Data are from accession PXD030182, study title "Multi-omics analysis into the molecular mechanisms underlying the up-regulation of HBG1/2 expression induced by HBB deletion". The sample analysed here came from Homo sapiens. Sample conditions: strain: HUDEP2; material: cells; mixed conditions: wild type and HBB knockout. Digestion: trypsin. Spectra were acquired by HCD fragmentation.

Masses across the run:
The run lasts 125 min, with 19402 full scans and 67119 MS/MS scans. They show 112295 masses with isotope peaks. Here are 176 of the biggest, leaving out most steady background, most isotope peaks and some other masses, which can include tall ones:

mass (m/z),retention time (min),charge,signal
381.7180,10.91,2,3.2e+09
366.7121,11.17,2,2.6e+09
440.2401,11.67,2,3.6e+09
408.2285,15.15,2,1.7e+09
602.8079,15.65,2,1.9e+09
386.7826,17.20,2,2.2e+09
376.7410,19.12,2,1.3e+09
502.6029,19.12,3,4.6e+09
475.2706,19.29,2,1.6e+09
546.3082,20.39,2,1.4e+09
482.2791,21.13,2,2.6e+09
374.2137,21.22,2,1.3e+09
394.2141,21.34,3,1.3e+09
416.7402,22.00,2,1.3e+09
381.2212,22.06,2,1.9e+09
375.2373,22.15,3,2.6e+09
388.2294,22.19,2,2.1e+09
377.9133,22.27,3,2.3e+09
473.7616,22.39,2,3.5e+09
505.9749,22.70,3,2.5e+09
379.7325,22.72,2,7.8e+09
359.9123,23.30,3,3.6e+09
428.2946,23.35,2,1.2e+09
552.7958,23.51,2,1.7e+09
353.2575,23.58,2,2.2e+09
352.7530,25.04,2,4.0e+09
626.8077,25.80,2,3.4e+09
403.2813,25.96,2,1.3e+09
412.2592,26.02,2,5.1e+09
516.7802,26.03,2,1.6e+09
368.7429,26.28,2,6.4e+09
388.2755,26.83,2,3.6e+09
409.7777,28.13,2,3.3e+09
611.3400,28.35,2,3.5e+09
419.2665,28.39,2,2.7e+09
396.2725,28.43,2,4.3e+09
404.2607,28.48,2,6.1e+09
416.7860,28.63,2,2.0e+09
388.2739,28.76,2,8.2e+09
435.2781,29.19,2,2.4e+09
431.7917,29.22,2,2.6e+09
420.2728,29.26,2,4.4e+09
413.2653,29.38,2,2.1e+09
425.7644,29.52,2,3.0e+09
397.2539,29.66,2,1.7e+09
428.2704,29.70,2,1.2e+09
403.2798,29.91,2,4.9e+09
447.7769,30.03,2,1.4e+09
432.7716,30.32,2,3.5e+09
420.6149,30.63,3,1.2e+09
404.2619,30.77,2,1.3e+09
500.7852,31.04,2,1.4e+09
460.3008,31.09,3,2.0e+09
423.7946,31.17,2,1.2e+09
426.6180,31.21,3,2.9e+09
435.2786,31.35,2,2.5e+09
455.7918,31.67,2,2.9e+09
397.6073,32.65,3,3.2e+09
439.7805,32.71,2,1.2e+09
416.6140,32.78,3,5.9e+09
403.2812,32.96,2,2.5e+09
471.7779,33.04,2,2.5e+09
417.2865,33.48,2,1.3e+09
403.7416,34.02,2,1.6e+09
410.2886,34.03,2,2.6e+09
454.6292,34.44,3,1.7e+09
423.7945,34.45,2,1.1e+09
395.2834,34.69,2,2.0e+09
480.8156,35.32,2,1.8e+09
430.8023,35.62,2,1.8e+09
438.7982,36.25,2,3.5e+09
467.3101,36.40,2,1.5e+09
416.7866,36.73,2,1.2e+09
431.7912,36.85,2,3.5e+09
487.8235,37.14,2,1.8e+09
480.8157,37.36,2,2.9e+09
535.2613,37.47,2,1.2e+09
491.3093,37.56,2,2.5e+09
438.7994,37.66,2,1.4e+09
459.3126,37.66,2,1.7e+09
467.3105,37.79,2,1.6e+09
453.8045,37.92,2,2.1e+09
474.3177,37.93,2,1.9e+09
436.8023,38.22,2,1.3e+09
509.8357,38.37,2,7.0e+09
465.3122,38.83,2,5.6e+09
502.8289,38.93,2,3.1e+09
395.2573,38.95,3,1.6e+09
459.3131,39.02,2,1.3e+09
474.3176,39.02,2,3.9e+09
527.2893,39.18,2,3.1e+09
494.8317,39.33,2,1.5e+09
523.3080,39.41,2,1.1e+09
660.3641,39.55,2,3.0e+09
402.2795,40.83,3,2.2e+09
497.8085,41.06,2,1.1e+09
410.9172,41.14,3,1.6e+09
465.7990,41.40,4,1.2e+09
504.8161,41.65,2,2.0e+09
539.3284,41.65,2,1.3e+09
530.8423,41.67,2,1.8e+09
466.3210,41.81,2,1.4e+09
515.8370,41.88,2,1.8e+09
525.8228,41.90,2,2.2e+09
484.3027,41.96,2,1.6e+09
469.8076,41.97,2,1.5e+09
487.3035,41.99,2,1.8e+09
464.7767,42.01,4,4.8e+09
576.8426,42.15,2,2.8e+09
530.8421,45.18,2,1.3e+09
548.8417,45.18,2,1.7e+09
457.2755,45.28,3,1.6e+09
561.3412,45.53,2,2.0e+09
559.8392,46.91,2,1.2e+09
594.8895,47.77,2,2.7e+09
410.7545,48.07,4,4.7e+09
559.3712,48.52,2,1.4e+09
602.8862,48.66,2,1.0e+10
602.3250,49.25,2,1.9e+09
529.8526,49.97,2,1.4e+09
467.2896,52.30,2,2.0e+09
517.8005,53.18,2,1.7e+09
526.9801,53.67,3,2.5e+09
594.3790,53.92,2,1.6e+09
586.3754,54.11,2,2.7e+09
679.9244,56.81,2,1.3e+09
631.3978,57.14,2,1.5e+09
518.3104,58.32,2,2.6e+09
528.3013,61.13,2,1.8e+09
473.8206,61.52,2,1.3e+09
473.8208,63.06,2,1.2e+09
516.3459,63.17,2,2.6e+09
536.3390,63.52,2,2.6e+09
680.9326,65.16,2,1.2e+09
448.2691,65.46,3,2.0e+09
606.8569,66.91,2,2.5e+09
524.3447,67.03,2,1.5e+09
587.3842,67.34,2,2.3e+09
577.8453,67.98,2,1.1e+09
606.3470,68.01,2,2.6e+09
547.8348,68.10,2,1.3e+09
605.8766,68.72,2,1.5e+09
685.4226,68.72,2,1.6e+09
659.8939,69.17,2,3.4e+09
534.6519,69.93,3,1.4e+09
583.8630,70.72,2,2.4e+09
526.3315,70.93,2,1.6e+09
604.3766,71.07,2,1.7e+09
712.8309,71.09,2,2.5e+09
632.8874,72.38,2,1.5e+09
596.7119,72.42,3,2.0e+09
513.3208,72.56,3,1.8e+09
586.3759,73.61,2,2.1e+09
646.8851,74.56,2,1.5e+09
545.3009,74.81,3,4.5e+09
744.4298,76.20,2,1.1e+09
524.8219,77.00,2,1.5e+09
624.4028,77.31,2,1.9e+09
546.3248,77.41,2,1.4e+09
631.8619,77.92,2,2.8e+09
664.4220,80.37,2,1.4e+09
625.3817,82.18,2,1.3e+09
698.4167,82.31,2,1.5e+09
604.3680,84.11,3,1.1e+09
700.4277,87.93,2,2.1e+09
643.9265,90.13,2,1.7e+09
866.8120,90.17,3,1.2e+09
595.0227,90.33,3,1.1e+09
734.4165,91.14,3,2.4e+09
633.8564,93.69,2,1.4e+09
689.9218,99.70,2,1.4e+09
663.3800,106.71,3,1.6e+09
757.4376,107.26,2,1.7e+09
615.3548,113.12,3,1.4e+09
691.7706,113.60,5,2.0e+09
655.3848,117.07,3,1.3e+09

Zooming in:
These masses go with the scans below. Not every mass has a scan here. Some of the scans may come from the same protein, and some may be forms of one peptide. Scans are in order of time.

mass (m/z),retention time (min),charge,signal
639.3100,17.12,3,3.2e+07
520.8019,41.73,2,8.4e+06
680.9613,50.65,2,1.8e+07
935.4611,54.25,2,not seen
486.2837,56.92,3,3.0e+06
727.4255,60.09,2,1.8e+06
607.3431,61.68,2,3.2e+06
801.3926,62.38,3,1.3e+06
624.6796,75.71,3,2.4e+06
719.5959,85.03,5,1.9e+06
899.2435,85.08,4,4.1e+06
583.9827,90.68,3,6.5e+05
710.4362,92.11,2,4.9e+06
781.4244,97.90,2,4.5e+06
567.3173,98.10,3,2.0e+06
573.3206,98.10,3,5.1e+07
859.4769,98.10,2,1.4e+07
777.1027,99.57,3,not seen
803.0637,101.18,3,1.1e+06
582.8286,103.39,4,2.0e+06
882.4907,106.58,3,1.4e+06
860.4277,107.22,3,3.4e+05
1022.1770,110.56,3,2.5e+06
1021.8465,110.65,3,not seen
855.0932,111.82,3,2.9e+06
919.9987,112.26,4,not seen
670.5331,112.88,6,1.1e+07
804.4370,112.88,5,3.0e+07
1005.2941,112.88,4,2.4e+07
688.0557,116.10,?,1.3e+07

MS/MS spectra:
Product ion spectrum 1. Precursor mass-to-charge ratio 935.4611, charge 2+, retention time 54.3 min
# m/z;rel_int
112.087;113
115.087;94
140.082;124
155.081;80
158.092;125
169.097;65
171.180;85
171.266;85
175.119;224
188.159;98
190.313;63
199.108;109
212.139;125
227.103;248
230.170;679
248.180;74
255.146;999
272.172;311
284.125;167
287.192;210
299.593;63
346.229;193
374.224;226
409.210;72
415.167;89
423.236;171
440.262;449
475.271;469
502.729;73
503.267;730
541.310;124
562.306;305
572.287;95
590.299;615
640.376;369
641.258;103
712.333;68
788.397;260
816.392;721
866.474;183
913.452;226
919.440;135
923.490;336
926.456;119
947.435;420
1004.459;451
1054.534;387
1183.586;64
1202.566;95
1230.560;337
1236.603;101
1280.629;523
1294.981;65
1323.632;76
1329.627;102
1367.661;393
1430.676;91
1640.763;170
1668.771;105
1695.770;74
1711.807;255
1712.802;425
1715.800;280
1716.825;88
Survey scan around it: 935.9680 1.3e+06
Assignments: 175.119 (y1 +R) | 272.172 (y2 +P) | 440.262 (y4 +PA) | 541.310 (y5 +T) | 640.376 (y6 +V) | 866.474 (y8 +PE) | 923.490 (y9 +G) | 1054.534 (y10 +M) | 1183.586 (y11 +E) | 1280.629 (y12 +P) | 1367.661 (y13 +S) | 287.192 (b1 +(tmt)-G) | 374.224 (b2 +S) | 503.267 (b3 +E) | 590.299 (b4 +S) | 816.392 (b6 +PE) | 947.435 (b7 +M) | 1004.459 (b8 +G) | 1230.560 (b10 +PE) | 1329.627 (b11 +V) | 1430.676 (b12 +T) | 158.092 (y1-NH3) | 255.146 (y2-NH3) | 423.236 (y4-NH3) | 572.287 (b4-H2O) | 346.229 (a2) | 475.271 (a3) | 562.306 (a4) | 788.397 (a6) | 919.440 (a7) | 926.456 (precursor-H2O^2) | 155.081 (GP internal) | 169.097 (PA internal) | 199.108 (TP internal) | 227.103 (PE internal) | 284.125 (GPE internal) | 415.167 (PEMG internal) | 641.258 (PEMGPE internal) | 112.087 (imm. R-NH3) | 230.170 (whole tag)
Best match: (tmt)-GSESPEMGPEVTPAPR
Reliability: 0.90
Runners-up: none

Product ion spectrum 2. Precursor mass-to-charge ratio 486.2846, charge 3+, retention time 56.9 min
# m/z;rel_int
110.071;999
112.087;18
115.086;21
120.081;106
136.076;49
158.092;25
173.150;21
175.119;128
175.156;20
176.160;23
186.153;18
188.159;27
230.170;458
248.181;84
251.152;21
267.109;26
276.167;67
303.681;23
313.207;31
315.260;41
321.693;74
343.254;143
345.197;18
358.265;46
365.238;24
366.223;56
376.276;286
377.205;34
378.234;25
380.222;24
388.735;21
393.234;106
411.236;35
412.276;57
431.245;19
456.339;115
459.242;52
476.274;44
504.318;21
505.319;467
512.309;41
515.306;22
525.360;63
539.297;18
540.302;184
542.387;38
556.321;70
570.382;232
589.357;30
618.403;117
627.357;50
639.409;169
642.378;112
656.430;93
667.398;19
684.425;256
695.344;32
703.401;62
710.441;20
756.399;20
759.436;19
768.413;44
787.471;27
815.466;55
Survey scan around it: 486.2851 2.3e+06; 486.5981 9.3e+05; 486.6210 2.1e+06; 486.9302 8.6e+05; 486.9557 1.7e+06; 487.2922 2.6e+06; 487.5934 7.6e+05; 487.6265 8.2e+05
Assignments: 376.276 (y1 +K(tmt)) | 505.319 (y2 +E) | 642.378 (y3 +H) | 321.693 (y3^2) | 343.254 (b1 +(tmt)-L) | 456.339 (b2 +L) | 570.382 (b3 +N) | 684.425 (b4 +N) | 815.466 (b5 +M) | 358.265 (y1-H2O) | 756.399 (y4-NH3) | 667.398 (b4-NH3) | 315.260 (a1) | 542.387 (a3) | 656.430 (a4) | 787.471 (a5) | 267.109 (HE internal) | 110.071 (imm. H) | 230.170 (whole tag)
Best match: (tmt)-LLNNMHEK(tmt)
Reliability: 0.99
Runners-up: none

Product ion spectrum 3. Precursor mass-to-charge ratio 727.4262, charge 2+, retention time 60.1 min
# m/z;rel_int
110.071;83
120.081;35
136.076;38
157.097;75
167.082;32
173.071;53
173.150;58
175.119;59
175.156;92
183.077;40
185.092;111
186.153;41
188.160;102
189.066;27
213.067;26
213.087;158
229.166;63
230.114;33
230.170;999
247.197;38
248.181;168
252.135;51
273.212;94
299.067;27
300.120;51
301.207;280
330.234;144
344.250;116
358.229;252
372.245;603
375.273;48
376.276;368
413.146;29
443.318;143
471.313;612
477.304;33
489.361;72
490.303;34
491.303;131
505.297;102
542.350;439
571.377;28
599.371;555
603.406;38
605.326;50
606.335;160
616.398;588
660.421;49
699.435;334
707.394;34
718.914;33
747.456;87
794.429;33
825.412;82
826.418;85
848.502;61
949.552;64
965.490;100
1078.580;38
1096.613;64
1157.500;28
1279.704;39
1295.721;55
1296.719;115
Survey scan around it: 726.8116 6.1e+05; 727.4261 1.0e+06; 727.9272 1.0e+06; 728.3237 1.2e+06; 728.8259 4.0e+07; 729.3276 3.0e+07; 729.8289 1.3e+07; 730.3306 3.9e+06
Assignments: 376.276 (y1 +K(tmt)) | 489.361 (y2 +L) | 603.406 (y3 +N) | 660.421 (y4 +G) | 747.456 (y5 +S) | 848.502 (y6 +T) | 949.552 (y7 +T) | 1096.613 (y8 +F) | 358.229 (b1 +(tmt)-Q) | 505.297 (b2 +F) | 707.394 (b4 +TT) | 794.429 (b5 +S) | 965.490 (b7 +GN) | 1078.580 (b8 +L) | 330.234 (a1) | 477.304 (a2) | 718.914 (precursor-NH3^2) | 120.081 (imm. F) | 230.170 (whole tag)
Best match: (tmt)-QFTTSGNLK(tmt)
Reliability: 0.99
Runners-up: none

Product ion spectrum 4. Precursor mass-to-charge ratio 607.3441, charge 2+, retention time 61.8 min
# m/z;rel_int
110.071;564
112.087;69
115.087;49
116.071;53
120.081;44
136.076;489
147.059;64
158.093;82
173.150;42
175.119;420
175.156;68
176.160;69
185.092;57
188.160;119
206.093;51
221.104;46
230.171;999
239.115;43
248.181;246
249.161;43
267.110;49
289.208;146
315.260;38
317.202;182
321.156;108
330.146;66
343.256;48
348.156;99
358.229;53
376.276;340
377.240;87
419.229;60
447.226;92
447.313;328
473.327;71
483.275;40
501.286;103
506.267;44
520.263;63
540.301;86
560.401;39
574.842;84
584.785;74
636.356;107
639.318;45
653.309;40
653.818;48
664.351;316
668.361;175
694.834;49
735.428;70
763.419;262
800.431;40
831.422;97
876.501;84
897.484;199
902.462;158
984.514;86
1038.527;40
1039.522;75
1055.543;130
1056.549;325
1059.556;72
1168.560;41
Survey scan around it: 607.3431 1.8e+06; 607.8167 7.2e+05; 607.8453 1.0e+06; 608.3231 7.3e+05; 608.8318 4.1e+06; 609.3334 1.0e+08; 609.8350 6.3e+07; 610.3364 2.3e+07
Assignments: 376.276 (y1 +K(tmt)) | 800.431 (y5) | 897.484 (y6 +P) | 317.202 (b1 +(tmt)-S) | 501.286 (b3 +PS) | 664.351 (b4 +Y) | 483.275 (b3-H2O) | 289.208 (a1) | 636.356 (a4) | 330.146 (PSY-H2O internal) | 348.156 (PSY internal) | 136.076 (imm. Y) | 230.171 (whole tag)
Best match: (tmt)-SPSYSSK(tmt)
Reliability: 0.80
Runners-up: none

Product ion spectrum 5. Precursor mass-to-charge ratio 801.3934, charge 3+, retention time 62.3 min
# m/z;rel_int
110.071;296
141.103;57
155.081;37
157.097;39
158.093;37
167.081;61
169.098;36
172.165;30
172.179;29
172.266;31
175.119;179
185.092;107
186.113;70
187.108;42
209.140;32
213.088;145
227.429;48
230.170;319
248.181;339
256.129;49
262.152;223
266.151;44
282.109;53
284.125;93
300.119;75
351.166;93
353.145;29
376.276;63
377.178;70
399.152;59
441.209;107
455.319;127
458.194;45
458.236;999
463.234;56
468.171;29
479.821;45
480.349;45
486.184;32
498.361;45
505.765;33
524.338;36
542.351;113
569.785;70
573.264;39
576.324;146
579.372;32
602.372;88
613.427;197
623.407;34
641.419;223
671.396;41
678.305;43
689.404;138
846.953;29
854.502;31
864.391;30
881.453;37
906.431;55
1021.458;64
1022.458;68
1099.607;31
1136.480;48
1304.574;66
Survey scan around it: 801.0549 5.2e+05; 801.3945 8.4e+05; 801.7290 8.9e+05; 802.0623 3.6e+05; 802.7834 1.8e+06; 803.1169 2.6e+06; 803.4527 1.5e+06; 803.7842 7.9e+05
Assignments: 175.119 (y1 +R) | 458.236 (y4 +PGE) | 573.264 (y5 +D) | 906.431 (y8 +SFV) | 1021.458 (y9 +D) | 1136.480 (y10 +D) | 1304.574 (y12 +PA) | 455.319 (b2 +K(tmt)P) | 542.351 (b3 +S) | 641.419 (b4 +V) | 158.093 (y1-NH3) | 441.209 (y4-NH3) | 524.338 (b3-H2O) | 623.407 (b4-H2O) | 613.427 (a4) | 256.129 (ASP internal) | 282.109 (PDS-H2O internal) | 284.125 (PAD internal) | 300.119 (PDS internal) | 399.152 (PADD internal) | 486.184 (PADDS internal) | 230.170 (whole tag) | 1022.458 (y9 isotope)
Best match: K(tmt)PSVPDSASPADDSFVDPGER
Reliability: 0.60
Runners-up: (tmt)-KPSVPDSASPADDSFVDPGER, probability 0.40
The fragments leave the site open.

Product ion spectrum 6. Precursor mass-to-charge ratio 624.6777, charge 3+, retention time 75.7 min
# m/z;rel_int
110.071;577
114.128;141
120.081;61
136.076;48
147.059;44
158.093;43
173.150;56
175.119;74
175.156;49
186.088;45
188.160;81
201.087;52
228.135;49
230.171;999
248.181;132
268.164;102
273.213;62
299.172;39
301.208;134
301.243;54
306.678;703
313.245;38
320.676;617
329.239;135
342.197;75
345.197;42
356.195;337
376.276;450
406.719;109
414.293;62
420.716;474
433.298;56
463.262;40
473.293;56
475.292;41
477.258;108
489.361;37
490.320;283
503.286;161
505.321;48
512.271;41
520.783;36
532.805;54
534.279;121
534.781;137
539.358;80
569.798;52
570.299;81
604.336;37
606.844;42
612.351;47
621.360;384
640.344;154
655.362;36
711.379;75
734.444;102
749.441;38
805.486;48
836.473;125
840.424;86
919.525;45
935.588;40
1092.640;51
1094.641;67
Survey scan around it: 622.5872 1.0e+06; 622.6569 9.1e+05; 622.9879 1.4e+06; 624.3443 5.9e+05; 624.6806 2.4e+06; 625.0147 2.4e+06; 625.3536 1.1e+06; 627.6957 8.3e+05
Assignments: 376.276 (y1 +K[+229.1629]) | 490.320 (y2 +N) | 621.360 (y3 +M) | 734.444 (y4 +I) | 805.486 (y5 +A) | 919.525 (y6 +N) | 329.239 (b1 +[+229.1629]-V) | 503.286 (b2 +C[+71.0371]) | 640.344 (b3 +H) | 320.676 (b3^2) | 711.379 (b4 +A) | 356.195 (b4^2) | 840.424 (b5 +E) | 420.716 (b5^2) | 477.258 (b6^2 +L) | 534.279 (b7^2 +N) | 569.798 (b8^2 +A) | 473.293 (y2-NH3) | 604.336 (y3-NH3) | 301.243 (a1) | 475.292 (a2) | 612.351 (a3) | 158.093 (NA-CO internal) | 186.088 (NA internal) | 201.087 (AE internal) | 228.135 (LN internal) | 299.172 (LNA internal) | 110.071 (imm. H) | 230.171 (whole tag) | 534.781 (b7^2 isotope)
Best match: [+229.1629]-VC[+71.0371]HAELNAIMNK[+229.1629]
Reliability: 0.90
Runners-up: none

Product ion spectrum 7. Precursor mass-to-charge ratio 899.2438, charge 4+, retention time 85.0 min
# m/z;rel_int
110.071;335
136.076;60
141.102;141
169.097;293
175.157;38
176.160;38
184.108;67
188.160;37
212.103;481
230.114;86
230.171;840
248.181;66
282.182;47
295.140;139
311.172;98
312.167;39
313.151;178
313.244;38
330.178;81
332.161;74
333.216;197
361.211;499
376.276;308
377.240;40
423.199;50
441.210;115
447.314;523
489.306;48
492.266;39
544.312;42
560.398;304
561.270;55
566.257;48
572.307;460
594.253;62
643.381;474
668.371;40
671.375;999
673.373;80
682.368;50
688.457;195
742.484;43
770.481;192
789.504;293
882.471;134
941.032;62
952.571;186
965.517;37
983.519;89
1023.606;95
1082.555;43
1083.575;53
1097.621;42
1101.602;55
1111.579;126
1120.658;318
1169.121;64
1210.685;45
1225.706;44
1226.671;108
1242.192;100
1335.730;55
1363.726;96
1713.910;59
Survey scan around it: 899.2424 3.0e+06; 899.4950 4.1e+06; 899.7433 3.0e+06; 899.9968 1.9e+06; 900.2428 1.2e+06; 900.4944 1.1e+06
Assignments: 376.276 (y1 +K(tmt)) | 447.314 (y2 +A) | 560.398 (y3 +I) | 688.457 (y4 +Q) | 789.504 (y5 +T) | 952.571 (y6 +Y) | 1023.606 (y7 +A) | 1120.658 (y8 +P) | 1713.910 (y13) | 1101.602 (y15^2 +MK(tmt)) | 1242.192 (y18^2 +PAI) | 361.211 (b1 +(tmt)-M) | 572.307 (b3 +PN) | 671.375 (b4 +V) | 882.471 (b6 +PN) | 983.519 (b7 +T) | 1111.579 (b8 +Q) | 941.032 (b13^2) | 1169.121 (b17^2) | 965.517 (b7-H2O) | 333.216 (a1) | 544.312 (a3) | 643.381 (a4) | 141.102 (PA-CO internal) | 169.097 (PA internal) | 184.108 (PN-CO internal) | 212.103 (PN internal) | 230.114 (TQ internal) | 282.182 (PAI internal) | 295.140 (PNT-H2O internal) | 311.172 (PNV internal) | 313.151 (PNT internal) | 332.161 (PAY internal) | 441.210 (PNTQ internal) | 489.306 (MK(tmt) internal) | 561.270 (PAYTQ internal) | 594.253 (PTEEH internal) | 770.481 (PAIMK(tmt) internal) | 110.071 (imm. H) | 136.076 (imm. Y) | 230.171 (whole tag)
Best match: (tmt)-MPNVPNTQPAIMK(tmt)PTEEHPAYTQIAK(tmt)
Reliability: 0.99
Runners-up: none

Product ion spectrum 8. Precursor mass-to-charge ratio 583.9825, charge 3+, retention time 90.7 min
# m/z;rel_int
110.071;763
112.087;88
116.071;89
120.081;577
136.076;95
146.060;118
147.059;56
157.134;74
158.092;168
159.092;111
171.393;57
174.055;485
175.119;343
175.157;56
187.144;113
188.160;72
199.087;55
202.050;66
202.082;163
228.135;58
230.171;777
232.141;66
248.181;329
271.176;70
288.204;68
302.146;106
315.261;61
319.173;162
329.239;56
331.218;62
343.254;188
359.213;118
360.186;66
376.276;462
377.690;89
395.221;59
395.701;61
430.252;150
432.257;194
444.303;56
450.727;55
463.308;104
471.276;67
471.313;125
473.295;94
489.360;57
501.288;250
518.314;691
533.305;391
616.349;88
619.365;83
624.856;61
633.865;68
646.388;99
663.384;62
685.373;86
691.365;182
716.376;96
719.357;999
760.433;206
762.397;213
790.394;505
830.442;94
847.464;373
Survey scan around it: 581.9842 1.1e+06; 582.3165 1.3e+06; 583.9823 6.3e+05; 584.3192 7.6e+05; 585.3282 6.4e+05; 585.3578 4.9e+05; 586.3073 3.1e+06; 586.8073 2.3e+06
Assignments: 175.119 (y1 +R) | 232.141 (y2 +G) | 319.173 (y3 +S) | 432.257 (y4 +I) | 533.305 (y5 +T) | 646.388 (y6 +L) | 760.433 (y7 +N) | 847.464 (y8 +S) | 359.213 (b1 +(tmt)-E) | 430.252 (b2 +A) | 501.288 (b3 +A) | 719.357 (b4 +W(diox)) | 790.394 (b5 +A) | 158.092 (y1-NH3) | 302.146 (y3-NH3) | 830.442 (y8-NH3) | 331.218 (a1) | 473.295 (a3) | 691.365 (a4) | 762.397 (a5) | 112.087 (imm. R-NH3) | 159.092 (imm. W) | 230.171 (whole tag)
Best match: (tmt)-EAAW(diox)AISNLTISGR
Reliability: 0.90
Runners-up: none

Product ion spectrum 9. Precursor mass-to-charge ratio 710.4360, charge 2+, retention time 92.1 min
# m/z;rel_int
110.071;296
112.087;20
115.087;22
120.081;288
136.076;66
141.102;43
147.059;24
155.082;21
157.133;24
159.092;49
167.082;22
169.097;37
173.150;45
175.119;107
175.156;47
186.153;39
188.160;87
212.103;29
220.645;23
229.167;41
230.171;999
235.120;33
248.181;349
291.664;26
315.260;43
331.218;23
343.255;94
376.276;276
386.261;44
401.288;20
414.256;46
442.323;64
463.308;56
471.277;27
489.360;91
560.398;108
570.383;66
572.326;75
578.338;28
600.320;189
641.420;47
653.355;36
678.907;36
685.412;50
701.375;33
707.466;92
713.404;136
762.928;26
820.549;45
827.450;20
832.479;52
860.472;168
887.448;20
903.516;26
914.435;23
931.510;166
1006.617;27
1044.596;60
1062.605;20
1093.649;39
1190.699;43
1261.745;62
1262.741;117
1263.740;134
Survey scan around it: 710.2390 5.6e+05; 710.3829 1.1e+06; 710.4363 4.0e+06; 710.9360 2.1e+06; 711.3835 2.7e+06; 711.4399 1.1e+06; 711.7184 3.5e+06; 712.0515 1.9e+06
Assignments: 376.276 (y1 +K(tmt)) | 489.360 (y2 +I) | 560.398 (y3 +A) | 707.466 (y4 +F) | 820.549 (y5 +L) | 1006.617 (y7 +GE) | 1093.649 (y8 +S) | 414.256 (b2 +(tmt)-PS) | 471.277 (b3 +G) | 600.320 (b4 +E) | 713.404 (b5 +L) | 860.472 (b6 +F) | 931.510 (b7 +A) | 1044.596 (b8 +I) | 386.261 (a2) | 572.326 (a4) | 685.412 (a5) | 832.479 (a6) | 903.516 (a7) | 120.081 (imm. F) | 230.171 (whole tag)
Best match: (tmt)-PSGELFAIK(tmt)
Reliability: 0.99
Runners-up: none

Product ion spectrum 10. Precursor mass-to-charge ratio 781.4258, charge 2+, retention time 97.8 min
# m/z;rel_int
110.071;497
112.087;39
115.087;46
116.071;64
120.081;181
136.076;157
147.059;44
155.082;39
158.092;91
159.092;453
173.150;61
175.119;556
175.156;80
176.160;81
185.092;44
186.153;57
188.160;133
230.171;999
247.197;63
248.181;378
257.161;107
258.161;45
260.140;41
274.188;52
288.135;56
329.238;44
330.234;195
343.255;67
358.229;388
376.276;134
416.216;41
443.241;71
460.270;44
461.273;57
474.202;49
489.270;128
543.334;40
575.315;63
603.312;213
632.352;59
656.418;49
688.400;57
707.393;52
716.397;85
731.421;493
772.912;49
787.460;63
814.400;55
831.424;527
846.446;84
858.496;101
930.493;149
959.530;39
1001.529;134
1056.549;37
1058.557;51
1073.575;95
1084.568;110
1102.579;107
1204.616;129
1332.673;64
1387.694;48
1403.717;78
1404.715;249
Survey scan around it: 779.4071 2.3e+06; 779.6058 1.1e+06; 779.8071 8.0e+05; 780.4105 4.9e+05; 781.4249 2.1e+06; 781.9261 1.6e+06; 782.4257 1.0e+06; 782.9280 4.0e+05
Assignments: 175.119 (y1 +R) | 274.188 (y2 +V) | 460.270 (y3 +W) | 632.352 (y5 +AT) | 731.421 (y6 +V) | 846.446 (y7 +D) | 959.530 (y8 +I) | 1073.575 (y9 +N) | 1204.616 (y10 +M) | 358.229 (b1 +(tmt)-Q) | 489.270 (b2 +M) | 603.312 (b3 +N) | 716.397 (b4 +I) | 831.424 (b5 +D) | 930.493 (b6 +V) | 1001.529 (b7 +A) | 1102.579 (b8 +T) | 158.092 (y1-NH3) | 257.161 (y2-NH3) | 443.241 (y3-NH3) | 1056.549 (y9-NH3) | 814.400 (b5-NH3) | 1084.568 (b8-H2O) | 330.234 (a1) | 461.273 (a2) | 575.315 (a3) | 688.400 (a4) | 772.912 (precursor-NH3^2) | 260.140 (TW-CO internal) | 288.135 (TW internal) | 474.202 (MNID internal) | 112.087 (imm. R-NH3) | 159.092 (imm. W) | 230.171 (whole tag)
Best match: (tmt)-QMNIDVATWVR
Reliability: 0.99
Runners-up: none

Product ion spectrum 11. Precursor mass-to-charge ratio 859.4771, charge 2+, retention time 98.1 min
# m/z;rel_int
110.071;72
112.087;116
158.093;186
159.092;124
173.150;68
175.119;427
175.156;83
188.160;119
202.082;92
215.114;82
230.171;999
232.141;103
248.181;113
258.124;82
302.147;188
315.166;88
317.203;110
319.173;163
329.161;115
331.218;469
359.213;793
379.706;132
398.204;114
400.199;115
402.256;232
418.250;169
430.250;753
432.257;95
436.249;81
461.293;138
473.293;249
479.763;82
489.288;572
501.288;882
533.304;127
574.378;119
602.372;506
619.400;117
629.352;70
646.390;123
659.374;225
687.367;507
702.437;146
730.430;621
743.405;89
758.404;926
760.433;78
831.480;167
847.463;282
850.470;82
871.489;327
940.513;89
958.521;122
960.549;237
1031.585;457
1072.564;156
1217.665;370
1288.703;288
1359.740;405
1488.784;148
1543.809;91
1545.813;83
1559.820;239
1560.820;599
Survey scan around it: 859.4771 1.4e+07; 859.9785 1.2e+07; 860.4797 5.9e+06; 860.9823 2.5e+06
Compared with scan 8, this peptide measures about 31.99 Da lighter. Shared peaks include that scan's y1, y2, y3, y4, y5, y6, y7 and y8. Shifted by that mass: that scan's b4 to 687.367, b5 to 758.404.
Assignments: 175.119 (y1 +R) | 232.141 (y2 +G) | 319.173 (y3 +S) | 432.257 (y4 +I) | 533.304 (y5 +T) | 646.390 (y6 +L) | 760.433 (y7 +N) | 847.463 (y8 +S) | 960.549 (y9 +I) | 1031.585 (y10 +A) | 1217.665 (y11 +W) | 1288.703 (y12 +A) | 1359.740 (y13 +A) | 359.213 (b1 +(tmt)-E) | 430.250 (b2 +A) | 501.288 (b3 +A) | 687.367 (b4 +W) | 758.404 (b5 +A) | 871.489 (b6 +I) | 958.521 (b7 +S) | 1072.564 (b8 +N) | 158.093 (y1-NH3) | 215.114 (y2-NH3) | 302.147 (y3-NH3) | 743.405 (y7-NH3) | 940.513 (b7-H2O) | 331.218 (a1) | 402.256 (a2) | 473.293 (a3) | 659.374 (a4) | 850.470 (precursor-H2O^2) | 202.082 (SN internal) | 258.124 (AW internal) | 315.166 (ISN internal) | 329.161 (AAW internal) | 400.199 (AAWA internal) | 112.087 (imm. R-NH3) | 159.092 (imm. W) | 230.171 (whole tag)
Best match: (tmt)-EAAWAISNLTISGR
Reliability: 0.99
Runners-up: none

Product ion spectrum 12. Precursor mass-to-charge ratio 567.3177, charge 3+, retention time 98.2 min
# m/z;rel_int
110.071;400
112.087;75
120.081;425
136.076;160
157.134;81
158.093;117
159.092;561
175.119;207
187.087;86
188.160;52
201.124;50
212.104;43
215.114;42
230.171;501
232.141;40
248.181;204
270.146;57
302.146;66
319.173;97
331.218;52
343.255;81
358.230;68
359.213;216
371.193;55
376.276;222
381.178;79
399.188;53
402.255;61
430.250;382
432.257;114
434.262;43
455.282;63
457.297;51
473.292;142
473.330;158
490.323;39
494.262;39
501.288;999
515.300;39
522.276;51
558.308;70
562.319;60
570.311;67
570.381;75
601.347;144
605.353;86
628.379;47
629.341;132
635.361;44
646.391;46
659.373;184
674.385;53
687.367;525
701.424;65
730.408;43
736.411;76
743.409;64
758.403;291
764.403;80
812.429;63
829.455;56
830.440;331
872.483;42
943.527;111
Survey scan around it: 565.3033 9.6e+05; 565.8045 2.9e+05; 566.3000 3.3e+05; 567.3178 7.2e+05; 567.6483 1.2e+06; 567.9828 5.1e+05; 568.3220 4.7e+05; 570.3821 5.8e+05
Compared with scan 11, this peptide measures about 18.01 Da lighter. The peaks in common include scan 11's b3, b4, b5, y1, y2, y3, y4 and y6. Moved by the same mass: scan 11's y8 to 829.455.
Assignments: 175.119 (y1 +R) | 232.141 (y2 +G) | 319.173 (y3 +S) | 432.257 (y4 +I) | 646.391 (y6 +LT) | 829.455 (y8 +S(-h2o)N) | 359.213 (b1 +(tmt)-E) | 430.250 (b2 +A) | 501.288 (b3 +A) | 687.367 (b4 +W) | 758.403 (b5 +A) | 158.093 (y1-NH3) | 215.114 (y2-NH3) | 302.146 (y3-NH3) | 515.300 (y5-H2O) | 628.379 (y6-H2O) | 743.409 (y7-NH3) | 812.429 (y8-NH3) | 331.218 (a1) | 402.255 (a2) | 473.292 (a3) | 659.373 (a4) | 730.408 (a5) | 201.124 (IS internal) | 112.087 (imm. R-NH3) | 159.092 (imm. W) | 230.171 (whole tag)
Best match: (tmt)-EAAWAIS(-h2o)NLTISGR
Reliability: 0.80
Runners-up: (tmt)-EAAWAISNLT(-h2o)ISGR, probability 0.10
The fragments leave the site open.

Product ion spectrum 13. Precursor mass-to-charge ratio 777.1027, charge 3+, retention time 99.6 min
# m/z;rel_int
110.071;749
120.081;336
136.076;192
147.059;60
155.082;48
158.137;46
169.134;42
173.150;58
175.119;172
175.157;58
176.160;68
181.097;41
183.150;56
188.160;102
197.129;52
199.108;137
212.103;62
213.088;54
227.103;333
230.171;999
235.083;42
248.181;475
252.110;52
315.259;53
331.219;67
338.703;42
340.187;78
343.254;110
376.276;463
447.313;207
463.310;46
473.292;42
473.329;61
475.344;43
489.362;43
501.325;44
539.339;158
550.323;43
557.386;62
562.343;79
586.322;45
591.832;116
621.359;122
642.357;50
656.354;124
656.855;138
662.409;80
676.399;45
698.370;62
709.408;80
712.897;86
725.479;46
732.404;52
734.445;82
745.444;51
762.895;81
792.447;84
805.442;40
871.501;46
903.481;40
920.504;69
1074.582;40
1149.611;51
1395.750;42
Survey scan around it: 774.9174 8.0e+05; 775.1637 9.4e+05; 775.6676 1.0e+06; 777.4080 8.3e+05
Assignments: 376.276 (y1 +K(tmt)) | 539.339 (y2 +Y) | 676.399 (y3 +H) | 338.703 (y3^2) | 805.442 (y4 +E) | 591.832 (b6^2) | 656.354 (b7^2 +E) | 712.897 (b8^2 +L) | 110.071 (imm. H) | 120.081 (imm. F) | 136.076 (imm. Y) | 230.171 (whole tag) | 656.855 (b7^2 isotope)
Best match: (tmt)-K(tmt)FSTMEELVEHYK(tmt) as its M+1 isotope
Reliability: 0.99
Runners-up: none

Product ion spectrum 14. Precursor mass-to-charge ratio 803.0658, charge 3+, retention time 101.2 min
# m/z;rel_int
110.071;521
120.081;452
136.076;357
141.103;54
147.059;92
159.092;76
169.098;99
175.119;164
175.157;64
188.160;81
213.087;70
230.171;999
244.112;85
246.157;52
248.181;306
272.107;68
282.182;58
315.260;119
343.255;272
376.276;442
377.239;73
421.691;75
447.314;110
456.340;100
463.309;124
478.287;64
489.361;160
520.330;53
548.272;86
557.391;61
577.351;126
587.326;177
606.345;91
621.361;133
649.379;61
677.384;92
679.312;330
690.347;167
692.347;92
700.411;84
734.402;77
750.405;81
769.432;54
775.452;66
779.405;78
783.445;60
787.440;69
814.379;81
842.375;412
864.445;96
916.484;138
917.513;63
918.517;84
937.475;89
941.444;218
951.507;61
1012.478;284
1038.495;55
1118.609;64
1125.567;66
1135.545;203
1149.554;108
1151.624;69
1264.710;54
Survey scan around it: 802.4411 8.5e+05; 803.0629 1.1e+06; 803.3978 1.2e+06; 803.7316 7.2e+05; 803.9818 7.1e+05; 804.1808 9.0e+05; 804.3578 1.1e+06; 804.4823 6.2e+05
Assignments: 376.276 (y1 +K[+229.1629]) | 447.314 (y2 +A) | 621.361 (y3 +C[+71.0371]) | 750.405 (y4 +E) | 864.445 (y5 +N) | 1038.495 (y6 +C[+71.0371]) | 1135.545 (y7 +P) | 548.272 (b3 +[+229.1629]-GC[+71.0371]S) | 679.312 (b4 +M) | 842.375 (b5 +Y) | 941.444 (b6 +V) | 1012.478 (b7 +A) | 1125.567 (b8 +L) | 814.379 (a5) | 120.081 (imm. F) | 136.076 (imm. Y) | 230.171 (whole tag)
Best match: [+229.1629]-GC[+71.0371]SMYVALFPC[+71.0371]NEC[+71.0371]AK[+229.1629]
Reliability: 0.90
Runners-up: none

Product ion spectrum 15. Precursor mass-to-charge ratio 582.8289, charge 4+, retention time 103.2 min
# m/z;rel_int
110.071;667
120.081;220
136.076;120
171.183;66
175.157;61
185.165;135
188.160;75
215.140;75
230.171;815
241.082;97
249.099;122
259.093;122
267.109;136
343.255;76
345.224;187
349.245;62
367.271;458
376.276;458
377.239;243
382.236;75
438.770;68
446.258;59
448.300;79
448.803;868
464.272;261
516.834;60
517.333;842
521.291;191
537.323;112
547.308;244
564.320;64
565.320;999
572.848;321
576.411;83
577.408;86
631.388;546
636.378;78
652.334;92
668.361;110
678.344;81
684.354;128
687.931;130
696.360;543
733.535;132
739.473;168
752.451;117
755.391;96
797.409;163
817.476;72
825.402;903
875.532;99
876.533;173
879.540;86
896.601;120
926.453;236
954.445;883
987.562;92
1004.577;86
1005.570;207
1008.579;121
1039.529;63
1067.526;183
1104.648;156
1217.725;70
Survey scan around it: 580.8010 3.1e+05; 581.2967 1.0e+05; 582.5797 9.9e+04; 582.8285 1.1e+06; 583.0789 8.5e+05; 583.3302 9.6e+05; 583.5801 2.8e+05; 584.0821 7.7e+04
Assignments: 376.276 (y1 +K(tmt)) | 733.535 (y2 +K(tmt)) | 367.271 (y2^2) | 896.601 (y3 +Y) | 448.803 (y3^2) | 517.333 (y4^2 +H) | 345.224 (y4^3) | 631.388 (y6^2 +VE) | 687.931 (y7^2 +L) | 752.451 (y8^2 +E) | 377.239 (b1 +(tmt)-F) | 464.272 (b2 +S) | 565.320 (b3 +T) | 696.360 (b4 +M) | 825.402 (b5 +E) | 954.445 (b6 +E) | 1067.526 (b7 +L) | 572.848 (y5-H2O^2) | 446.258 (b2-H2O) | 547.308 (b3-H2O) | 678.344 (b4-H2O) | 349.245 (a1) | 537.323 (a3) | 668.361 (a4) | 797.409 (a5) | 926.453 (a6) | 1039.529 (a7) | 241.082 (EE-H2O internal) | 249.099 (EH-H2O internal) | 259.093 (EE internal) | 267.109 (EH internal) | 110.071 (imm. H) | 120.081 (imm. F) | 136.076 (imm. Y) | 230.171 (whole tag)
Best match: (tmt)-FSTMEELVEHYK(tmt)K(tmt)
Reliability: 0.99
Runners-up: none

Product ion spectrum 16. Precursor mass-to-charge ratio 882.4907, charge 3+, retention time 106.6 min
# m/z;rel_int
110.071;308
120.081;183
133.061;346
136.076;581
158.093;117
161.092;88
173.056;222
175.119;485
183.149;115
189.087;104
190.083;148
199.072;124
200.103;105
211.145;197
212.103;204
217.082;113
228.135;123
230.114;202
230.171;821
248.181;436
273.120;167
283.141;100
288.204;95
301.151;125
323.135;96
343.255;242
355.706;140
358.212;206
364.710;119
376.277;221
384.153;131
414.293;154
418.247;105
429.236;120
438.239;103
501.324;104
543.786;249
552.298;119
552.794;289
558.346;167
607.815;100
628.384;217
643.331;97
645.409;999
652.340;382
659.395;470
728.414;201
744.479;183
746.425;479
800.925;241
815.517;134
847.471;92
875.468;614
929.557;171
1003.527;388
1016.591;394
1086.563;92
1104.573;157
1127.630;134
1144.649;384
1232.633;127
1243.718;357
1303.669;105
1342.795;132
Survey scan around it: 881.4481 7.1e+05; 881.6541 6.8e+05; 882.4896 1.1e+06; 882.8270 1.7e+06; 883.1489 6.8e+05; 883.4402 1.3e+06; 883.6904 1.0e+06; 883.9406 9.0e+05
Assignments: 175.119 (y1 +R) | 288.204 (y2 +L) | 645.409 (y5 +PLF) | 744.479 (y6 +V) | 815.517 (y7 +A) | 929.557 (y8 +N) | 1016.591 (y9 +S) | 1144.649 (y10 +Q) | 1243.718 (y11 +V) | 1342.795 (y12 +V) | 343.255 (b1 +(tmt)-I) | 414.293 (b2 +A) | 501.324 (b3 +S) | 558.346 (b4 +G) | 659.395 (b5 +T) | 746.425 (b6 +S) | 875.468 (b7 +E) | 1003.527 (b8 +Q) | 1104.573 (b9 +T) | 1232.633 (b10 +Q) | 1303.669 (b11 +A) | 158.093 (y1-NH3) | 418.247 (y3-NH3) | 628.384 (y5-NH3) | 1127.630 (y10-NH3) | 728.414 (b6-H2O) | 1086.563 (b9-H2O) | 847.471 (a7) | 161.092 (TS-CO internal) | 183.149 (PL-CO internal) | 189.087 (TS internal) | 199.072 (SE-H2O internal) | 200.103 (QA internal) | 211.145 (PL internal) | 212.103 (QT-H2O internal) | 217.082 (SE internal) | 228.135 (VQ internal) | 230.114 (QT internal) | 273.120 (SNA internal) | 283.141 (TQA-H2O internal) | 301.151 (TQA internal) | 358.212 (PLF internal) | 120.081 (imm. F) | 230.171 (whole tag)
Best match: (tmt)-IASGTSEQTQAVVQSNAVPLFLR
Reliability: 0.99
Runners-up: none

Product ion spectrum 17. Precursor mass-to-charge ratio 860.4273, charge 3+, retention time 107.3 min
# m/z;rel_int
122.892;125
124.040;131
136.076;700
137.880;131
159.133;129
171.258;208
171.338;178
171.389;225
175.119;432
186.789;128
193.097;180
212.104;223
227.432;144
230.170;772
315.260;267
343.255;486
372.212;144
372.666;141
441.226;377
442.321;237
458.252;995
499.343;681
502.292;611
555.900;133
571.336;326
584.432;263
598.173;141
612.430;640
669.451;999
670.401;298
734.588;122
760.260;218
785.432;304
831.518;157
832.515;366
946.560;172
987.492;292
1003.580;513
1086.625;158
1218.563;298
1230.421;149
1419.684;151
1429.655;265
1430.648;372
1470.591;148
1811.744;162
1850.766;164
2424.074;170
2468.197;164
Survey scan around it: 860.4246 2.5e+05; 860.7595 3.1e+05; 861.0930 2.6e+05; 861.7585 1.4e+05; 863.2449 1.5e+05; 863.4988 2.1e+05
Assignments: 175.119 (y1 +R) | 458.252 (y3 +PW) | 571.336 (y4 +L) | 670.401 (y5 +V) | 785.432 (y6 +D) | 987.492 (y8 +SD) | 1218.563 (y10 +GC[+71.0371]) | 1429.655 (y12 +PN) | 343.255 (b1 +[+229.1629]-I) | 442.321 (b2 +V) | 499.343 (b3 +G) | 612.430 (b4 +I) | 669.451 (b5 +G) | 832.515 (b6 +Y) | 946.560 (b7 +N) | 1003.580 (b8 +G) | 441.226 (y3-NH3) | 315.260 (a1) | 584.432 (a4) | 212.104 (PN internal) | 136.076 (imm. Y) | 230.170 (whole tag) | 1430.648 (y12 isotope)
Best match: [+229.1629]-IVGIGYNGM[+15.9949]PNGC[+71.0371]SDDVLPWR
Reliability: 0.90
Runners-up: none

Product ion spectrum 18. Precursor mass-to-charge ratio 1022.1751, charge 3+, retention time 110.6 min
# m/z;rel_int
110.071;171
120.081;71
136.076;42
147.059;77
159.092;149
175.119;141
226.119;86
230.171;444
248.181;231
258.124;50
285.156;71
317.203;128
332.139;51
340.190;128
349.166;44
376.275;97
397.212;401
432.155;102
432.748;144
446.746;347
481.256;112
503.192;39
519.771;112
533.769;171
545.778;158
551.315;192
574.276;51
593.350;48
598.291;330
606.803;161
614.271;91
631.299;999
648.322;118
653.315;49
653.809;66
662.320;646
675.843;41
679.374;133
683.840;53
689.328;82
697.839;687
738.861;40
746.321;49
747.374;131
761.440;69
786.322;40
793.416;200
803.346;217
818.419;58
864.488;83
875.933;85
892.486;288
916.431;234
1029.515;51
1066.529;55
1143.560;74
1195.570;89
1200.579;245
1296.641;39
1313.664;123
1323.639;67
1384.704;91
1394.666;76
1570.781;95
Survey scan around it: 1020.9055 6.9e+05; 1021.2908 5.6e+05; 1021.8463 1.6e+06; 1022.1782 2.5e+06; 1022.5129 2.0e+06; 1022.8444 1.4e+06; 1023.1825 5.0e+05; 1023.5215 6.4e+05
Assignments: 175.119 (y1 +R) | 349.166 (y2 +C[+71.0371]) | 574.276 (y4 +PQ) | 631.299 (y5 +G) | 746.321 (y6 +D) | 803.346 (y7 +G) | 916.431 (y8 +I) | 1029.515 (y9 +I) | 1143.560 (y10 +N) | 1200.579 (y11 +G) | 1313.664 (y12 +L) | 1384.704 (y13 +A) | 1570.781 (y14 +W) | 317.203 (b1 +[+229.1629]-S) | 551.315 (b3 +PH) | 679.374 (b4 +Q) | 340.190 (b4^2) | 793.416 (b5 +N) | 397.212 (b5^2) | 892.486 (b6 +V) | 446.746 (b6^2) | 1066.529 (b7 +C[+71.0371]) | 533.769 (b7^2) | 1195.570 (b8 +E) | 598.291 (b8^2) | 1323.639 (b9 +Q) | 662.320 (b9^2) | 1394.666 (b10 +A) | 697.839 (b10^2) | 747.374 (b11^2 +V) | 875.933 (b13^2 +WA) | 332.139 (y2-NH3) | 614.271 (y5-NH3) | 786.322 (y7-NH3) | 1296.641 (y12-NH3) | 653.315 (b9-H2O^2) | 653.809 (b9-NH3^2) | 689.328 (b10-NH3^2) | 738.861 (b11-NH3^2) | 864.488 (a6) | 226.119 (PQ internal) | 258.124 (WA internal) | 285.156 (LGN internal) | 432.155 (C[+71.0371]EQ internal) | 503.192 (C[+71.0371]EQA internal) | 110.071 (imm. H) | 159.092 (imm. W) | 230.171 (whole tag)
Best match: [+229.1629]-SPHQNVC[+71.0371]EQAVWALGNIIGDGPQC[+71.0371]R as its M+1 isotope
Reliability: 0.90
Runners-up: none

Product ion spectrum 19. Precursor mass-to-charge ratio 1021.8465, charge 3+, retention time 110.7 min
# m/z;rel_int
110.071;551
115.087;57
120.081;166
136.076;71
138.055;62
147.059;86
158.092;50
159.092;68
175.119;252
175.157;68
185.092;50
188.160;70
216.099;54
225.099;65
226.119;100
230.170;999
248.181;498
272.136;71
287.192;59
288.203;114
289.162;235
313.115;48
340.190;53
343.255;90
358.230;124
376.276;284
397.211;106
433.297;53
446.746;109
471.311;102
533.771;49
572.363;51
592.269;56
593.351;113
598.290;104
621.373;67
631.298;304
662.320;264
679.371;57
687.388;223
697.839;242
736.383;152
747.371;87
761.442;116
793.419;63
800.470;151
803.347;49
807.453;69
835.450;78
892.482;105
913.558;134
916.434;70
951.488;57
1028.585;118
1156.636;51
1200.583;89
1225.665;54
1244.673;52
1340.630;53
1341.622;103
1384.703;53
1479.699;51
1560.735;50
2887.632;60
Assignments: 175.119 (y1 +R) | 631.298 (y5) | 803.347 (y7 +GD) | 916.434 (y8 +I) | 1200.583 (y11 +GNI) | 1384.703 (y13 +AL) | 679.371 (b4) | 340.190 (b4^2) | 793.419 (b5 +N) | 397.211 (b5^2) | 892.482 (b6 +V) | 446.746 (b6^2) | 533.771 (b7^2 +C[+71.0371]) | 598.290 (b8^2 +E) | 662.320 (b9^2 +Q) | 697.839 (b10^2 +A) | 747.371 (b11^2 +V) | 158.092 (y1-NH3) | 110.071 (imm. H) | 159.092 (imm. W) | 230.170 (whole tag)
Best match: [+229.1629]-SPHQNVC[+71.0371]EQAVWALGNIIGDGPQC[+71.0371]R
Reliability: 0.90
Runners-up: none

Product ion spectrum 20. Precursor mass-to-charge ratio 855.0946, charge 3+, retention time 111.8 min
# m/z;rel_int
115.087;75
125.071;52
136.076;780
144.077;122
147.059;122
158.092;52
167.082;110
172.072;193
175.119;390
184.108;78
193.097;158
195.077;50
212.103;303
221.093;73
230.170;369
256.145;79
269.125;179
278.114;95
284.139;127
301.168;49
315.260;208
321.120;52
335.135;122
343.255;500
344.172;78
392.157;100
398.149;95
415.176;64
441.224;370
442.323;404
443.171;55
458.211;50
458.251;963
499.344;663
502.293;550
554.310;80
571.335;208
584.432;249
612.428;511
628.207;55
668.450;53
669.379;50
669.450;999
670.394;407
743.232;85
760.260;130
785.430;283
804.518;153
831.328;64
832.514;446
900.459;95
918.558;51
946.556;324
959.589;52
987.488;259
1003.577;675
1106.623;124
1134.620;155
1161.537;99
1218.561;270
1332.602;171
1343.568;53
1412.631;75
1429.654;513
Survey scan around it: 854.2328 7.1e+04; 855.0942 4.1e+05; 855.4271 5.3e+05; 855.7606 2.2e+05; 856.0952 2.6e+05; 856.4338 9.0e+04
Compared with scan 17, the neutral mass is about 16.00 Da lighter. Recurring here: that scan's b8, y1, y3, y4, y6, y8, y10 and y12.
Assignments: 175.119 (y1 +R) | 458.251 (y3 +PW) | 571.335 (y4 +L) | 785.430 (y6 +DV) | 900.459 (y7 +D) | 987.488 (y8 +S) | 1161.537 (y9 +C[+71.0371]) | 1218.561 (y10 +G) | 1332.602 (y11 +N) | 1429.654 (y12 +P) | 343.255 (b1 +[+229.1629]-I) | 442.323 (b2 +V) | 499.344 (b3 +G) | 612.428 (b4 +I) | 669.450 (b5 +G) | 832.514 (b6 +Y) | 946.556 (b7 +N) | 1003.577 (b8 +G) | 1134.620 (b9 +M) | 158.092 (y1-NH3) | 344.172 (y2-NH3) | 441.224 (y3-NH3) | 554.310 (y4-NH3) | 1412.631 (y12-NH3) | 315.260 (a1) | 584.432 (a4) | 804.518 (a6) | 918.558 (a7) | 1106.623 (a9) | 144.077 (NG-CO internal) | 172.072 (NG internal) | 184.108 (PN-CO internal) | 193.097 (GY-CO internal) | 212.103 (PN internal) | 221.093 (GY internal) | 256.145 (PW-CO internal) | 269.125 (PNG internal) | 278.114 (YN internal) | 284.139 (PW internal) | 335.135 (GYN internal) | 392.157 (GYNG internal) | 443.171 (PNGC[+71.0371] internal) | 136.076 (imm. Y) | 230.170 (whole tag)
Best match: [+229.1629]-IVGIGYNGMPNGC[+71.0371]SDDVLPWR
Reliability: 0.90
Runners-up: none

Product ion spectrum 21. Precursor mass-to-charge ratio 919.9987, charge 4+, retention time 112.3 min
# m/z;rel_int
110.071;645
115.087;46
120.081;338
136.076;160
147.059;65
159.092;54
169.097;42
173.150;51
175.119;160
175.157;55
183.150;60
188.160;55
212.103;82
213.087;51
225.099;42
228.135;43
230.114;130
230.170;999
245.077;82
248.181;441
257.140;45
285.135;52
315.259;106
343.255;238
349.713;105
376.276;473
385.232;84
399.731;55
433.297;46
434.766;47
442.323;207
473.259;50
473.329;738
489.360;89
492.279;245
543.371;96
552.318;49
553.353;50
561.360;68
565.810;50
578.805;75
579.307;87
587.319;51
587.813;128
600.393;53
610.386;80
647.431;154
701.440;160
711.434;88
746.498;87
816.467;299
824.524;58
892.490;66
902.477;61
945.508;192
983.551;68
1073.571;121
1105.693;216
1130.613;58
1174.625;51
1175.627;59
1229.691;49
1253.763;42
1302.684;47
Assignments: 376.276 (y1 +K[+229.1629]) | 473.329 (y2 +P) | 610.386 (y3 +H) | 711.434 (y4 +T) | 824.524 (y5 +L) | 1105.693 (y8 +PAL) | 553.353 (y8^2) | 343.255 (b1 +[+229.1629]-I) | 442.323 (b2 +V) | 543.371 (b3 +T) | 600.393 (b4 +G) | 701.440 (b5 +T) | 816.467 (b6 +D) | 945.508 (b7 +E) | 1073.571 (b8 +Q) | 1174.625 (b9 +T) | 1302.684 (b10 +Q) | 315.259 (a1) | 169.097 (PA internal) | 212.103 (QT-H2O internal) | 225.099 (SH internal) | 228.135 (QV internal) | 230.114 (QT internal) | 245.077 (DE internal) | 257.140 (HF-CO internal) | 285.135 (HF internal) | 110.071 (imm. H) | 120.081 (imm. F) | 230.170 (whole tag) | 1175.627 (b9 isotope)
Best match: [+229.1629]-IVTGTDEQTQVVLNC[+71.0371]DALSHFPALLTHPK[+229.1629]
Reliability: 0.90
Runners-up: none

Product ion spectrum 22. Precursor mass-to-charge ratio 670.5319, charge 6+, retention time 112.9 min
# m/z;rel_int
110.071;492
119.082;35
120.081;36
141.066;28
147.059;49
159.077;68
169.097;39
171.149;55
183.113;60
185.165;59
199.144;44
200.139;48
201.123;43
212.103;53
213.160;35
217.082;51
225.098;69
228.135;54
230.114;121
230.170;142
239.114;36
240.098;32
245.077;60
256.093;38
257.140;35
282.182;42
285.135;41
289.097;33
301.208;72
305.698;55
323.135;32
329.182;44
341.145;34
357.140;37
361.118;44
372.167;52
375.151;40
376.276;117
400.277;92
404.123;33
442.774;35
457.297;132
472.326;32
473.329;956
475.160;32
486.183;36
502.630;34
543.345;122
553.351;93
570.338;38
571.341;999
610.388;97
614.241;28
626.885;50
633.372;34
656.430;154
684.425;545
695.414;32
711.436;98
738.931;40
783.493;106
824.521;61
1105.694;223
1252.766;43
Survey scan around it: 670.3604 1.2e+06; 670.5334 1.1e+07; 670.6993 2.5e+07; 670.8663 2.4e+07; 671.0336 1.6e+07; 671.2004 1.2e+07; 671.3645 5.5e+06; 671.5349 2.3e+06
Against scan 21, the neutral mass is about 341.18 Da heavier. The peaks in common include that scan's y1, y2, y3, y4, y5, y8 and y8^2. Shifted by that mass: scan 21's b1 to 684.425 (b5 here), b2 to 783.493 (b6 here).
Assignments: 376.276 (y1 +K[+229.1629]) | 473.329 (y2 +P) | 610.388 (y3 +H) | 305.698 (y3^2) | 711.436 (y4 +T) | 824.521 (y5 +L) | 1105.694 (y8 +PAL) | 553.351 (y8^2) | 1252.766 (y9 +F) | 626.885 (y9^2) | 695.414 (y10^2 +H) | 738.931 (y11^2 +S) | 301.208 (b1 +[+229.1629]-A) | 400.277 (b2 +V) | 457.297 (b3 +G) | 571.341 (b4 +N) | 684.425 (b5 +I) | 783.493 (b6 +V) | 543.345 (a4) | 656.430 (a5) | 141.066 (TG-H2O internal) | 159.077 (TG internal) | 169.097 (PA internal) | 171.149 (VV-CO internal) | 183.113 (VT-H2O internal) | 185.165 (IV-CO internal) | 199.144 (VV internal) | 200.139 (NI-CO internal) | 201.123 (VT internal) | 212.103 (QT-H2O internal) | 213.160 (IV internal) | 217.082 (TD internal) | 225.098 (SH internal) | 228.135 (NI internal) | 230.114 (QT internal) | 239.114 (TH internal) | 245.077 (DE internal) | 257.140 (HF-CO internal) | 282.182 (PAL internal) | 285.135 (HF internal) | 289.097 (NC[+71.0371] internal) | 329.182 (TQV internal) | 361.118 (C[+71.0371]DA internal) | 372.167 (SHF internal) | 375.151 (TGTD internal) | 404.123 (NC[+71.0371]D internal) | 475.160 (NC[+71.0371]DA internal) | 633.372 (PALLTH internal) | 110.071 (imm. H) | 120.081 (imm. F) | 230.170 (whole tag)
Best match: [+229.1629]-AVGNIVTGTDEQTQVVLNC[+71.0371]DALSHFPALLTHPK[+229.1629]
Reliability: 0.90
Runners-up: none

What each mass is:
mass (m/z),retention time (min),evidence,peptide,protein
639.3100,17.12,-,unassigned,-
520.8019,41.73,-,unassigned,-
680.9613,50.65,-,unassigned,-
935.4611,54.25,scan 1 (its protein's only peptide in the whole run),(tmt)-GSESPEMGPEVTPAPR,RFX5 (rests on one peptide)
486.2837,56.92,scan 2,(tmt)-LLNNMHEK(tmt),NSD1
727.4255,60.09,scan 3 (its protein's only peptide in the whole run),(tmt)-QFTTSGNLK(tmt),ZBTB17 (rests on one peptide)
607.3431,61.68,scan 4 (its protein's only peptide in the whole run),(tmt)-SPSYSSK(tmt) (uncertain),"SRRM4, if the peptide is right (rests on one peptide)"
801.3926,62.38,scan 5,K(tmt)PSVPDSASPADDSFVDPGER (site uncertain),NCK1
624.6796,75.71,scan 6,[+229.1629]-VC[+71.0371]HAELNAIMNK[+229.1629],DCTD
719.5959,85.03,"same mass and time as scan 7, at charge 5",(tmt)-MPNVPNTQPAIMK(tmt)PTEEHPAYTQIAK(tmt),SCAMP1
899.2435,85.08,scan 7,(tmt)-MPNVPNTQPAIMK(tmt)PTEEHPAYTQIAK(tmt),SCAMP1
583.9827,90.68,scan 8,(tmt)-EAAW(diox)AISNLTISGR,KPNA4 (or a close relative)
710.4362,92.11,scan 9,(tmt)-PSGELFAIK(tmt),PKN1
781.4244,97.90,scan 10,(tmt)-QMNIDVATWVR,PKN1
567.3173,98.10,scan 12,(tmt)-EAAWAIS(-h2o)NLTISGR (site uncertain),KPNA4 (or a close relative)
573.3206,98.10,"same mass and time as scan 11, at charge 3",(tmt)-EAAWAISNLTISGR,KPNA4 (or a close relative)
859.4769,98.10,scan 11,(tmt)-EAAWAISNLTISGR,KPNA4 (or a close relative)
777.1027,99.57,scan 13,(tmt)-K(tmt)FSTMEELVEHYK(tmt) as its M+1 isotope,NCK1
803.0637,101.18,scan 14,[+229.1629]-GC[+71.0371]SMYVALFPC[+71.0371]NEC[+71.0371]AK[+229.1629],DCTD
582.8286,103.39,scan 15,(tmt)-FSTMEELVEHYK(tmt)K(tmt),NCK1
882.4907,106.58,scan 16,(tmt)-IASGTSEQTQAVVQSNAVPLFLR,KPNA4
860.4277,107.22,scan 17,[+229.1629]-IVGIGYNGM[+15.9949]PNGC[+71.0371]SDDVLPWR,DCTD
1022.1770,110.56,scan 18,[+229.1629]-SPHQNVC[+71.0371]EQAVWALGNIIGDGPQC[+71.0371]R as its M+1 isotope,KPNA4 (or a close relative)
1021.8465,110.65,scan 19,[+229.1629]-SPHQNVC[+71.0371]EQAVWALGNIIGDGPQC[+71.0371]R,KPNA4 (or a close relative)
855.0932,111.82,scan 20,[+229.1629]-IVGIGYNGMPNGC[+71.0371]SDDVLPWR,DCTD
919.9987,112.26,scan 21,[+229.1629]-IVTGTDEQTQVVLNC[+71.0371]DALSHFPALLTHPK[+229.1629],KPNA4
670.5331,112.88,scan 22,[+229.1629]-AVGNIVTGTDEQTQVVLNC[+71.0371]DALSHFPALLTHPK[+229.1629],KPNA4
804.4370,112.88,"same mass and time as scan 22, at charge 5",[+229.1629]-AVGNIVTGTDEQTQVVLNC[+71.0371]DALSHFPALLTHPK[+229.1629],KPNA4
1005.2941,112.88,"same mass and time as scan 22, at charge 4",[+229.1629]-AVGNIVTGTDEQTQVVLNC[+71.0371]DALSHFPALLTHPK[+229.1629],KPNA4
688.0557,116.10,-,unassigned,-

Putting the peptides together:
- Scans 5, 13 and 15: 3 peptides of SH2/SH3 adapter protein NCK1 (NCK1, P16333). These scans cover residues 83-103 and 345-358 of its 377 residues.
- Scans 6, 14, 17 and 20: 3 peptides of Deoxycytidylate deaminase (DCTD, P32321). These scans cover residues 48-68, 82-93 and 100-115 of its 178 residues.
- Scans 8, 11, 12, 16, 18, 19, 21 and 22: 5 peptides of Importin subunit alpha-3 (KPNA4, O00629). These scans cover residues 142-164, 168-192, 307-339 and 387-400 of its 521 residues. 2 of the peptides could also come from a close relative.
- Scans 9 and 10: 2 peptides of Serine/threonine-protein kinase N1 (PKN1, Q16512). These scans cover residues 507-517 and 636-644 of its 942 residues.